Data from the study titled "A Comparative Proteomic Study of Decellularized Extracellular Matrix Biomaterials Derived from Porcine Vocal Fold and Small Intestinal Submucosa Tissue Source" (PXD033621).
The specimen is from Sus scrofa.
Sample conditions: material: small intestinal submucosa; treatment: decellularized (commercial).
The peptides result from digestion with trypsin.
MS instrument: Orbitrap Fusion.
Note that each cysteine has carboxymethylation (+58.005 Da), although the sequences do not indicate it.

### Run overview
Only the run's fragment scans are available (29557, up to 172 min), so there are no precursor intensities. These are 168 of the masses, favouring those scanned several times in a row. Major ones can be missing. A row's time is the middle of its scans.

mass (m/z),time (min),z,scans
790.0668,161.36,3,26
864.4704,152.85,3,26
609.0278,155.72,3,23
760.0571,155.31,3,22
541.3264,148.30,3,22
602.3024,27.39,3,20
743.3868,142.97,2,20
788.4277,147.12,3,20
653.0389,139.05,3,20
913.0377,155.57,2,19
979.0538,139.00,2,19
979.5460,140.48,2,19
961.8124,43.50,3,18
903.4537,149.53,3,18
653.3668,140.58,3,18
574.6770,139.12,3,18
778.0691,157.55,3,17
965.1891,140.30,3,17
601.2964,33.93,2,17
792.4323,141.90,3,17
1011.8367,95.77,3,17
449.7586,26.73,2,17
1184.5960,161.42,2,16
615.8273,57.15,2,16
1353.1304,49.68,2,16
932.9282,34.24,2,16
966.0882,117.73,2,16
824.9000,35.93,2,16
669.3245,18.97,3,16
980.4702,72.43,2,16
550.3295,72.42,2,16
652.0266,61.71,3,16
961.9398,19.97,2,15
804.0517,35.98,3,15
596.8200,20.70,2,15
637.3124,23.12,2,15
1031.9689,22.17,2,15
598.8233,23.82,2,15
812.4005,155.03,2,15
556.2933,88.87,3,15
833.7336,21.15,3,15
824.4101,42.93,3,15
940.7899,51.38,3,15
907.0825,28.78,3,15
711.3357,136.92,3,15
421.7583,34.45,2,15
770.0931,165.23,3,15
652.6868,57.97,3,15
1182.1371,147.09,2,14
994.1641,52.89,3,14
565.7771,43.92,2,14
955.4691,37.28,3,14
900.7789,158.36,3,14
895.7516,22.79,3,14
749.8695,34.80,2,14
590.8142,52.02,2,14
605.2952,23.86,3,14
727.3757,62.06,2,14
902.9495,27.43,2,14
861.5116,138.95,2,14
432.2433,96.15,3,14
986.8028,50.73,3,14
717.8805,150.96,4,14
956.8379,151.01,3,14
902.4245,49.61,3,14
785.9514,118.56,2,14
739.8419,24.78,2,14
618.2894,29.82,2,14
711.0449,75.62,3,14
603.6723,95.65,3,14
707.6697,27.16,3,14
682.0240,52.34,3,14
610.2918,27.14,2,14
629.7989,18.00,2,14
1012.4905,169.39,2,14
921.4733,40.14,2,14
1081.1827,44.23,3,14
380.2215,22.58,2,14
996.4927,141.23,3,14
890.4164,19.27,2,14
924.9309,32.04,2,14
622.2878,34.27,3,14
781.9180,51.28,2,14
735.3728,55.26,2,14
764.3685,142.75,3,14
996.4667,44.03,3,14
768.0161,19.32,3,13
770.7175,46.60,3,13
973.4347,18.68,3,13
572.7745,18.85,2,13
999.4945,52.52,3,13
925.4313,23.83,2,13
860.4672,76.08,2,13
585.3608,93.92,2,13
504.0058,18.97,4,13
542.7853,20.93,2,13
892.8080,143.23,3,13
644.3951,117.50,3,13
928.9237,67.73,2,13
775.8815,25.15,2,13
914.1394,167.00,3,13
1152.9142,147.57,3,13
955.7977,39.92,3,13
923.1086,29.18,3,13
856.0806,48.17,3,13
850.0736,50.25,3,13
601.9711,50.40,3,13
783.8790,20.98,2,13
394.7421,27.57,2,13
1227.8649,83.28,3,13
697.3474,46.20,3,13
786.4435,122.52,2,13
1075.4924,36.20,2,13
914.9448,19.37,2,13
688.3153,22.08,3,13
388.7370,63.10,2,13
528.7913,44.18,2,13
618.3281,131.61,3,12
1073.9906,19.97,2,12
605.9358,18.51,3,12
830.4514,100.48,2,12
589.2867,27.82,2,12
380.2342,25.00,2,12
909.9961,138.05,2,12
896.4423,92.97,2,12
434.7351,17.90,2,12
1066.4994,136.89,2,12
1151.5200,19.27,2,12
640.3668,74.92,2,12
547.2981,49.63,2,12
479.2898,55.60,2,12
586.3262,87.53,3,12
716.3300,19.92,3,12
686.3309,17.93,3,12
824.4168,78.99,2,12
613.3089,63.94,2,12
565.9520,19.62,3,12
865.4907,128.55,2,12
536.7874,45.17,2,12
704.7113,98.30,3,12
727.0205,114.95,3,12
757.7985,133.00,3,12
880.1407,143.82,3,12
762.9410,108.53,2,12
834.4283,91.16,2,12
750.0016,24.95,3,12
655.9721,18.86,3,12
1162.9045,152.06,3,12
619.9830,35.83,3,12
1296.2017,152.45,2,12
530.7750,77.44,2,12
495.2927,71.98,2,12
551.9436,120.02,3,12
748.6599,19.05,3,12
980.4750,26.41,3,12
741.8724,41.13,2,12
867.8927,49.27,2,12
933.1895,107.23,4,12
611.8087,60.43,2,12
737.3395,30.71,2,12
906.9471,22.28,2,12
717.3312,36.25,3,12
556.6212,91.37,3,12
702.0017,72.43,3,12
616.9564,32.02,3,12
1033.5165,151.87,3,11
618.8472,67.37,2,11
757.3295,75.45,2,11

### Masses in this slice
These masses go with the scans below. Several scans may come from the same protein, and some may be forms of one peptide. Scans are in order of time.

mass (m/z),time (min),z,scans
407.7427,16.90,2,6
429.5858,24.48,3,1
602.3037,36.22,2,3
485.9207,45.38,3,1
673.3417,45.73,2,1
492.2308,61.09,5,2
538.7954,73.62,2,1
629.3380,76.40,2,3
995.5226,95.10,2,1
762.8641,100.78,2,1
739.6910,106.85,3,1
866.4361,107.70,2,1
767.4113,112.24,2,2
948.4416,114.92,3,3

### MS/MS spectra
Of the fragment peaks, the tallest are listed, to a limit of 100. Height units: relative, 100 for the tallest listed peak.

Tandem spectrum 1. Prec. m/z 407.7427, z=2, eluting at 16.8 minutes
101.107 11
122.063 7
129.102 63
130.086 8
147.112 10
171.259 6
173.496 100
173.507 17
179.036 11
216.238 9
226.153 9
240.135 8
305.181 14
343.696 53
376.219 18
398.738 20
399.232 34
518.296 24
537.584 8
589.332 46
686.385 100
Peptide call: KPAAAAGTK
Reliability: confident, 99%
Identified fragments: {"a(1)": 101.107, "y(1)-H2O": 129.102, "y(1)-NH3": 130.086, "y(1)": 147.112, "b(2)": 226.153, "internal PAA": 240.135, "y(3)": 305.181, "y(8)^2": 343.696, "y(4)": 376.219, "parent-H2O^2": 398.738, "parent-NH3^2": 399.232, "y(6)": 518.296, "y(7)": 589.332, "y(8)": 686.385}

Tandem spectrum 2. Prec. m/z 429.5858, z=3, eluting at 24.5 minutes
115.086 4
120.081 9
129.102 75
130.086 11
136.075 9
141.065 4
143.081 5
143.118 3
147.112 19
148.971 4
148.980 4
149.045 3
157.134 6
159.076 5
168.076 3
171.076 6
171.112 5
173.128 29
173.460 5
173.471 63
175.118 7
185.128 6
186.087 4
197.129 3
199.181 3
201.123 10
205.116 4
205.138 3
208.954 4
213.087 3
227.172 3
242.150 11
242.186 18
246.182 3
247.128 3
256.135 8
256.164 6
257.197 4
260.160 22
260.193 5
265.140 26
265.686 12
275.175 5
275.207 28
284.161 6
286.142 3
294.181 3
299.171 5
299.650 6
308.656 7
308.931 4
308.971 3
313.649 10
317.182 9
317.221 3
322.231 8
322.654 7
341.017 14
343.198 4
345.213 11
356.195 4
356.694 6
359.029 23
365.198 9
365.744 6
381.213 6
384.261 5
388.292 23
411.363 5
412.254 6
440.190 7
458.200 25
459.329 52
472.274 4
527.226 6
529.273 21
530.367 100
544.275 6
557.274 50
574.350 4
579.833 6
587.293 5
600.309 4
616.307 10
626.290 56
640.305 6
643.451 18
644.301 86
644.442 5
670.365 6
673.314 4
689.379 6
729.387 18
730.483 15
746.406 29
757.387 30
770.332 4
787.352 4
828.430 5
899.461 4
Peptide call: (fo)-ERSGVSLAALKK
Reliability: possible, 45%
Alternative assignments: ERS(fo)GVSLAALKK (unlikely, 35%); none of these (unlikely, 20%)
Too few site-determining ions to place the modification firmly.
Identified fragments for the first candidate: {"internal AA-CO": 115.086, "y(1)-H2O": 129.102, "y(1)-NH3": 130.086, "internal AA": 143.081, "y(1)": 147.112, "internal LA-CO": 157.134, "internal SL-CO": 173.128, "internal LA": 185.128, "internal SL": 201.123, "internal LK": 242.186, "internal LAA": 256.164, "y(2)-H2O": 257.197, "y(5)^2": 265.686, "y(2)": 275.207, "b(6)-H2O^2": 313.649, "y(6)^2": 322.231, "b(6)^2": 322.654, "internal SLAA": 343.198, "y(7)^2": 365.744, "internal AALK": 384.261, "y(3)": 388.292, "b(4)-H2O": 440.190, "b(4)": 458.200, "y(4)": 459.329, "a(5)": 529.273, "y(5)": 530.367, "b(5)": 557.274, "a(6)": 616.307, "b(6)-H2O": 626.290, "y(6)": 643.451, "b(6)": 644.301, "a(7)": 729.387, "y(7)": 730.483, "b(7)": 757.387, "b(8)": 828.430, "b(9)": 899.461}

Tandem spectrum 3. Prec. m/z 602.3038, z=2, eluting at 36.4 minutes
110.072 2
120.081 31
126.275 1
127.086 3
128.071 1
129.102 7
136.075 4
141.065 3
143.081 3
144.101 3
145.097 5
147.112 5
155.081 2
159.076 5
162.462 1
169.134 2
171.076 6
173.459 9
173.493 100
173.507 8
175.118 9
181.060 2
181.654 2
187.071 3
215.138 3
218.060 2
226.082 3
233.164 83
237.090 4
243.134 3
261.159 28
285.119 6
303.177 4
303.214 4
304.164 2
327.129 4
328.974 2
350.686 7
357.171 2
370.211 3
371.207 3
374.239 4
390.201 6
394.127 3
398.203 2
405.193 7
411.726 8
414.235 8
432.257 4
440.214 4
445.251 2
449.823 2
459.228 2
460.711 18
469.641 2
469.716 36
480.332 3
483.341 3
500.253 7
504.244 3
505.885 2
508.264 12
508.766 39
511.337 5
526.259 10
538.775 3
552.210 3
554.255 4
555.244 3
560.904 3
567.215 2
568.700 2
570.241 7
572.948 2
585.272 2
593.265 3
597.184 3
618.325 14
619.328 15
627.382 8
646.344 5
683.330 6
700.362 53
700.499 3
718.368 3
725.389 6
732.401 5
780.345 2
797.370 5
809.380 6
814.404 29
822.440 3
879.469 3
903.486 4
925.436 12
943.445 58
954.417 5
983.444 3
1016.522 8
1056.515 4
Peptide call: FIENPNDLNK
Reliability: confident, 99%
Identified fragments: {"Imm-F": 120.081, "y(1)-H2O": 129.102, "y(1)": 147.112, "a(2)": 233.164, "b(2)": 261.159, "internal PND": 327.129, "y(6)^2": 350.686, "y(3)": 374.239, "b(3)": 390.201, "internal PNDL": 440.214, "b(4)": 504.244, "internal PNDLN": 554.255, "y(6)-NH3": 683.330, "y(6)": 700.362, "y(7)-NH3": 797.370, "y(7)": 814.404, "b(8)-H2O": 925.436, "b(8)": 943.445}

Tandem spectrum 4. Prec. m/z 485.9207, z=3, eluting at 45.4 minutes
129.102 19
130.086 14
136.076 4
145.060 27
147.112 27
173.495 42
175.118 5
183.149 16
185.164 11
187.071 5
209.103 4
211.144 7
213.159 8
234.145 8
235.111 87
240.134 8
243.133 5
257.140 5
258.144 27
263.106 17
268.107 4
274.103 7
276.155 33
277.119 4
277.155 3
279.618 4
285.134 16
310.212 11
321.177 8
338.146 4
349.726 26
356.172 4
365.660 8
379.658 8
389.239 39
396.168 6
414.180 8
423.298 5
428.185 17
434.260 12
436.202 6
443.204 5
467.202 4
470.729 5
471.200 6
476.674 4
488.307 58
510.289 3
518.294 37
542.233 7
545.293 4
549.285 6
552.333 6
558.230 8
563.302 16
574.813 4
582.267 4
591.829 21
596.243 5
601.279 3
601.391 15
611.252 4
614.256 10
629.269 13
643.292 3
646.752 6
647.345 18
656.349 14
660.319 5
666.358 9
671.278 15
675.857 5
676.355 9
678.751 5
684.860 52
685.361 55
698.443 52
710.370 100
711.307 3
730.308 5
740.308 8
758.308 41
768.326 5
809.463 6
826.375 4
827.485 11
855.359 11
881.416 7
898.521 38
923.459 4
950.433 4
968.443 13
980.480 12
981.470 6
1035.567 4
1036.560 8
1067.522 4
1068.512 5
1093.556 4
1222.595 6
Peptide call: SGEFHAEPIVIEK
Reliability: confident, 99%
Identified fragments: {"y(1)-H2O": 129.102, "y(1)-NH3": 130.086, "b(2)": 145.060, "y(1)": 147.112, "internal PI-CO": 183.149, "internal IV-CO": 185.164, "internal GE": 187.071, "internal HA": 209.103, "internal PI": 211.144, "internal IV": 213.159, "internal IE": 243.133, "internal FH-CO": 257.140, "y(2)-H2O": 258.144, "b(3)": 274.103, "y(2)": 276.155, "internal EF": 277.119, "b(5)^2": 279.618, "internal FH": 285.134, "internal PIV": 310.212, "internal HAE": 338.146, "y(6)^2": 349.726, "internal FHA": 356.172, "b(7)^2": 379.658, "y(3)": 389.239, "internal PIVI": 423.298, "b(8)^2": 428.185, "internal GEFH": 471.200, "y(4)": 488.307, "y(9)^2": 518.294, "b(5)": 558.230, "y(10)^2": 591.829, "y(5)": 601.391, "b(6)-H2O": 611.252, "b(6)": 629.269, "y(11)-H2O^2": 647.345, "y(11)^2": 656.349, "y(12)-H2O^2": 675.857, "y(12)^2": 684.860, "y(12)^2 13C": 685.361, "y(6)": 698.443, "b(7)": 758.308, "y(7)": 827.485, "b(8)": 855.359, "y(8)": 898.521, "b(9)-H2O": 950.433, "b(9)": 968.443, "b(10)": 1067.522}

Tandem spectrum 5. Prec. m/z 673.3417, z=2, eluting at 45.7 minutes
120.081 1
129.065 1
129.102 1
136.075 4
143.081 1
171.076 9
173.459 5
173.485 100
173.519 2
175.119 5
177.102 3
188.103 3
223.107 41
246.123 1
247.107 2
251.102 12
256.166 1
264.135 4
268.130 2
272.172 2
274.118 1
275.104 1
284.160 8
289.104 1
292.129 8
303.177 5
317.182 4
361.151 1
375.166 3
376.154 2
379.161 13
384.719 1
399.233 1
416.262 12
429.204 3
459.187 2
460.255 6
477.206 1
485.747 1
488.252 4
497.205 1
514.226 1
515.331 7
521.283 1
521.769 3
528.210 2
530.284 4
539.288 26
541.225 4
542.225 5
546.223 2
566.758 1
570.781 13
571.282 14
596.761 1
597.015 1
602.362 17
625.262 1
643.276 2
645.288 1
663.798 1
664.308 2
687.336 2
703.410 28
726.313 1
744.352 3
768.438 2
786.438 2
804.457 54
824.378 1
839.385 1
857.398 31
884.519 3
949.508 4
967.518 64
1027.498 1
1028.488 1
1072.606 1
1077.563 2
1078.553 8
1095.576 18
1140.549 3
Peptide call: SYQYTTSVLQR
Reliability: confident, 99%
Identified fragments: {"Imm-Y": 136.075, "y(1)": 175.119, "a(2)": 223.107, "b(2)": 251.102, "internal YQ-CO": 264.135, "internal YQ": 292.129, "y(2)": 303.177, "b(3)-H2O": 361.151, "b(3)": 379.161, "y(3)-NH3": 399.233, "y(3)": 416.262, "a(4)": 514.226, "y(4)": 515.331, "y(9)-H2O^2": 539.288, "b(4)": 542.225, "y(5)": 602.362, "b(5)-H2O": 625.262, "b(5)": 643.276, "y(6)": 703.410, "b(6)-H2O": 726.313, "y(7)": 804.457, "y(8)-H2O": 949.508, "y(8)": 967.518, "y(9)-H2O": 1077.563, "y(9)-NH3": 1078.553, "y(9)": 1095.576}

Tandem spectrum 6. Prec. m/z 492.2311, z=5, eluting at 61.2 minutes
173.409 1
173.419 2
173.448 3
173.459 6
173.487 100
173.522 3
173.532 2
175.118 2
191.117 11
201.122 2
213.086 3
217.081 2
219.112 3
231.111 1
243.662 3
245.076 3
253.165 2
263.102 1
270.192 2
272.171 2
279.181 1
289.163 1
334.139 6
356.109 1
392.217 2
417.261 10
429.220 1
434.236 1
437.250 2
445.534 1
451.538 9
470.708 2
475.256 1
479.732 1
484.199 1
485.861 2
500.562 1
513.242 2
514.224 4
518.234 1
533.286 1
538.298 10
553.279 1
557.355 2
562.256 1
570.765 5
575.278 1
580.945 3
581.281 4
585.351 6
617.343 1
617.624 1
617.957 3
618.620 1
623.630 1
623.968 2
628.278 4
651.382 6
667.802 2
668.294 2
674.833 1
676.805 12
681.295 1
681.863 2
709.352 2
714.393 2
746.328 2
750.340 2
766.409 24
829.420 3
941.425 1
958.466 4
Peptide call: LRFPAEDEFPDLSGHNNHM(diox)AK
Reliability: probable, 85%
Alternative assignments: none of these (unlikely, 15%)
Identified fragments: {"y(4)^3": 173.419, "y(2)-NH3": 201.122, "b(2)-NH3": 253.165, "b(2)": 270.192, "b(3)": 417.261, "y(12)^3": 451.538, "y(8)^2": 470.708, "b(8)^2": 479.732, "y(13)^3": 500.562, "y(9)^2": 514.224, "y(4)": 518.234, "a(5)": 557.355, "y(10)-NH3^2": 562.256, "y(10)^2": 570.765, "b(5)": 585.351, "y(11)^2": 628.278, "y(12)-H2O^2": 667.802, "y(12)-NH3^2": 668.294, "y(12)^2": 676.805, "b(6)": 714.393, "y(6)": 746.328, "y(13)^2": 750.340, "b(7)": 829.420, "b(8)": 958.466}

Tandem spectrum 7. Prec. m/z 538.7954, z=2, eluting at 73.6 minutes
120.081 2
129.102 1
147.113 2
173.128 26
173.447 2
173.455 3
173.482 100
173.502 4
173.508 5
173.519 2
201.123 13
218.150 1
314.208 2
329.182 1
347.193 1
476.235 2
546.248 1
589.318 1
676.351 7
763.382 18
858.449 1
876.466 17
Peptide call: SLLSSLEEAK
Reliability: confident, 99%
Identified fragments: {"y(1)-H2O": 129.102, "y(1)": 147.113, "a(2)": 173.128, "b(2)": 201.123, "y(2)": 218.150, "b(3)": 314.208, "y(3)-H2O": 329.182, "y(3)": 347.193, "y(4)": 476.235, "y(5)": 589.318, "y(6)": 676.351, "y(7)": 763.382, "y(8)-H2O": 858.449, "y(8)": 876.466}

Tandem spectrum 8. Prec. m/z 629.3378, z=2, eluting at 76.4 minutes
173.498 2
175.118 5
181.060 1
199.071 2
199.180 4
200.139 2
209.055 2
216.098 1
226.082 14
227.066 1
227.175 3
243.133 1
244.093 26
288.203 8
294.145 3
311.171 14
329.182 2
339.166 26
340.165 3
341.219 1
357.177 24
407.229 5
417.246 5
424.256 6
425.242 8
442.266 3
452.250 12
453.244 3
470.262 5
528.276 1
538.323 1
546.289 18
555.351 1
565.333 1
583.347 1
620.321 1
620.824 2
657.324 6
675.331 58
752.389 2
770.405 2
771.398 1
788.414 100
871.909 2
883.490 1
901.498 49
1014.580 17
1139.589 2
Peptide call: ENLLLEEELR
Reliability: confident, 99%
Identified fragments: {"y(1)": 175.118, "internal LL-CO": 199.180, "a(2)": 216.098, "b(2)-H2O": 226.082, "b(2)-NH3": 227.066, "internal LL": 227.175, "internal LE": 243.133, "b(2)": 244.093, "y(2)": 288.203, "a(3)": 329.182, "b(3)-H2O": 339.166, "internal NLL": 341.219, "b(3)": 357.177, "y(3)": 417.246, "a(4)": 442.266, "b(4)-H2O": 452.250, "b(4)": 470.262, "y(4)-H2O": 528.276, "y(4)": 546.289, "a(5)": 555.351, "b(5)-H2O": 565.333, "b(5)": 583.347, "parent-NH3^2": 620.824, "y(5)-H2O": 657.324, "y(5)": 675.331, "y(6)-H2O": 770.405, "y(6)": 788.414, "y(7)-H2O": 883.490, "y(7)": 901.498, "y(8)": 1014.580}

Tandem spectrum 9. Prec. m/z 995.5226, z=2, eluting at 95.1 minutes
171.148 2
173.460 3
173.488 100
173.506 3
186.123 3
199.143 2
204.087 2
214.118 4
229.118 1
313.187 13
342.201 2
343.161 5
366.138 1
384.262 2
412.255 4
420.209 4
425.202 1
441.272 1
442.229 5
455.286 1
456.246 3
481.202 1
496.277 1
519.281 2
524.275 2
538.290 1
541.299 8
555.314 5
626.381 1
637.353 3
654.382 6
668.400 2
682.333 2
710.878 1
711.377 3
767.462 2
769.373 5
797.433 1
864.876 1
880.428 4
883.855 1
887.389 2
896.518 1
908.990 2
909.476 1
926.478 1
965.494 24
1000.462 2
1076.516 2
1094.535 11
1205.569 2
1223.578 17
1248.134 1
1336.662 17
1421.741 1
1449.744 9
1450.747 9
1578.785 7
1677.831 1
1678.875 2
Peptide call: VVNVEIIEEPVSYVSGEK
Reliability: confident, 99%
Identified fragments: {"a(2)": 171.148, "internal VN-CO": 186.123, "b(2)": 199.143, "internal VN": 214.118, "internal VE": 229.118, "b(3)": 313.187, "internal VEI": 342.201, "internal NVE": 343.161, "a(4)": 384.262, "b(4)": 412.255, "y(4)": 420.209, "internal VNVE": 442.229, "internal VEII": 455.286, "internal NVEI": 456.246, "y(5)": 519.281, "b(5)-NH3": 524.275, "b(5)": 541.299, "b(6)-NH3": 637.353, "b(6)": 654.382, "b(7)": 767.462, "y(7)": 769.373, "y(9)": 965.494, "y(10)-H2O": 1076.516, "y(10)": 1094.535, "y(11)-H2O": 1205.569, "y(11)": 1223.578, "y(12)": 1336.662, "y(13)": 1449.744, "y(13) 13C": 1450.747, "y(14)": 1578.785}

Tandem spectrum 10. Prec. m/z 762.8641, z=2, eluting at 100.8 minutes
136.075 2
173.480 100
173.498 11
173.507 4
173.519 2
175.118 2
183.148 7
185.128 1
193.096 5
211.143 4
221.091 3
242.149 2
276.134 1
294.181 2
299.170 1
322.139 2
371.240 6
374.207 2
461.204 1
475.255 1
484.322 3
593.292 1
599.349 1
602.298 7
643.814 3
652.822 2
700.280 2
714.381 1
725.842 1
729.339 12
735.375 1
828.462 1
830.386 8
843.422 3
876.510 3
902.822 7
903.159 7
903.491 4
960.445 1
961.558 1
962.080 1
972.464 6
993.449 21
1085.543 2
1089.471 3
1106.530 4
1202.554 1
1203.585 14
Peptide call: GYTPIYTP(ox)FFM(ox)R
Reliability: likely, 70%
Alternative assignments: none of these (unlikely, 30%)
Identified fragments: {"Imm-Y": 136.075, "y(1)": 175.118, "a(2)": 193.096, "b(2)": 221.091, "b(3)": 322.139, "internal PIY": 374.207, "internal YTPI": 475.255, "y(9)-H2O^2": 593.292, "y(9)^2": 602.298, "y(10)-H2O^2": 643.814, "y(10)^2": 652.822, "y(11)-NH3^2": 725.842, "y(5)": 729.339, "internal PIYTP(ox)F": 735.375, "y(6)": 830.386, "y(7)": 993.449, "y(8)": 1106.530, "b(10)": 1203.585}

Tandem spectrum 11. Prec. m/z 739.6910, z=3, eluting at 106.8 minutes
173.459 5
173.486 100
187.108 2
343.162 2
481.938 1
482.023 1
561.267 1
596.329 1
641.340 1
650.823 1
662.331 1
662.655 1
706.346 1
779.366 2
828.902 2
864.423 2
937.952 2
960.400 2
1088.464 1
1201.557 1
Peptide call: DVQFAVEQVLQEEHFDAGR
Reliability: probable, 90%
Identified fragments: {"a(2)": 187.108, "b(3)": 343.162, "b(5)": 561.267, "y(11)^2": 650.823, "y(13)^2": 779.366, "y(14)^2": 828.902, "y(15)^2": 864.423, "y(16)^2": 937.952, "y(8)": 960.400, "y(9)": 1088.464, "y(10)": 1201.557}

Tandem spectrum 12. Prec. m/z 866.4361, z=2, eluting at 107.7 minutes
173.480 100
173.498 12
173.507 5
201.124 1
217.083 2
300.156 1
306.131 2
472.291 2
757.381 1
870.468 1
Peptide call: EVALESQLQSLEVTDA
Reliability: probable, 90%
Identified fragments: {"a(2)": 201.124, "b(3)": 300.156, "y(3)": 306.131, "b(7)": 757.381, "b(8)": 870.468}

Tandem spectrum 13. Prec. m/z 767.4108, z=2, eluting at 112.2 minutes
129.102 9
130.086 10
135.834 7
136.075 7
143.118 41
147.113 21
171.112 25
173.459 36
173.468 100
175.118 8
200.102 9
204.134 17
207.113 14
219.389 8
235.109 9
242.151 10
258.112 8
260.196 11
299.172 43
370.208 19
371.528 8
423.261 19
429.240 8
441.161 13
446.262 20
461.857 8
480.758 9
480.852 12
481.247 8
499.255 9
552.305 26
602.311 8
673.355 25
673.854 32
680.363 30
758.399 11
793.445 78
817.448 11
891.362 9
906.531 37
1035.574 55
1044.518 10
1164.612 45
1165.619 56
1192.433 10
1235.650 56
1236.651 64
Peptide call: GLQAEEILQEYLK
Reliability: confident, 99%
Identified fragments: {"y(1)-H2O": 129.102, "y(1)-NH3": 130.086, "Imm-Y": 136.075, "a(2)": 143.118, "y(1)": 147.113, "b(2)": 171.112, "internal QA": 200.102, "internal LQ": 242.151, "y(2)": 260.196, "b(3)": 299.172, "b(4)": 370.208, "y(3)": 423.261, "b(5)-H2O": 481.247, "b(5)": 499.255, "y(4)": 552.305, "y(11)-H2O^2": 673.355, "y(11)-H2O^2 13C": 673.854, "y(5)": 680.363, "parent-H2O^2": 758.399, "y(6)": 793.445, "y(7)": 906.531, "y(8)": 1035.574, "y(9)": 1164.612, "y(9) 13C": 1165.619, "y(10)": 1235.650, "y(10) 13C": 1236.651}

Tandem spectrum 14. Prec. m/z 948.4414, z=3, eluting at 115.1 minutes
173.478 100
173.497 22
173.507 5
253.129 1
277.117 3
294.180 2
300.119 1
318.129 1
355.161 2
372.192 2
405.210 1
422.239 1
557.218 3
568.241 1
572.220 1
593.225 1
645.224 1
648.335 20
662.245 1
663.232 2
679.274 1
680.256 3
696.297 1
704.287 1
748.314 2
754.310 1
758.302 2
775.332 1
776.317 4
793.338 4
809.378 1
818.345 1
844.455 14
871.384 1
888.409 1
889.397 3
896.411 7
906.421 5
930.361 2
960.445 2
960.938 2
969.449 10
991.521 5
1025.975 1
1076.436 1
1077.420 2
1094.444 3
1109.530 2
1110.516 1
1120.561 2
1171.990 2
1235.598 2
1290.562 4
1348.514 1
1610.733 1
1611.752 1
Peptide call: no reliable match

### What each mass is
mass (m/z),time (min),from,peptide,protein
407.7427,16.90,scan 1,KPAAAAGTK,H2BC9
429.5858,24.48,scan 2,(fo)-ERSGVSLAALKK (only a guess),"a variant or close relative of H2BC9, if the peptide is right"
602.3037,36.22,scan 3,FIENPNDLNK,Glutathione S-transferase (Q29057)
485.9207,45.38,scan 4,SGEFHAEPIVIEK,IF rod domain-containing protein (A0A8D1IC22)
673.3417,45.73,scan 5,SYQYTTSVLQR,IF rod domain-containing protein (A0A8D1IC22)
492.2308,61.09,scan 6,LRFPAEDEFPDLSGHNNHM(diox)AK,CKB
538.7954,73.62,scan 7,SLLSSLEEAK,CLU
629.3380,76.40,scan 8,ENLLLEEELR,IF rod domain-containing protein (A0A8D1IC22)
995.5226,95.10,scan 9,VVNVEIIEEPVSYVSGEK,IF rod domain-containing protein (A0A8D1IC22)
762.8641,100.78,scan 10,GYTPIYTP(ox)FFM(ox)R (uncertain),"SARS1, if the peptide is right"
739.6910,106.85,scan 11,DVQFAVEQVLQEEHFDAGR,APEH
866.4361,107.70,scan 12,EVALESQLQSLEVTDA,SARS1
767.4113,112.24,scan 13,GLQAEEILQEYLK,"Guanylate binding protein 1, interferon-inducible (A0A8D0VVA6)"
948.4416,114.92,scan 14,not assigned,-

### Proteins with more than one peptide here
- Scans 4, 5, 8 and 9: 4 peptides of IF rod domain-containing protein (A0A8D1IC22). These scans cover residues 35-44, 341-351, 733-750 and 905-917 of its 1561 residues.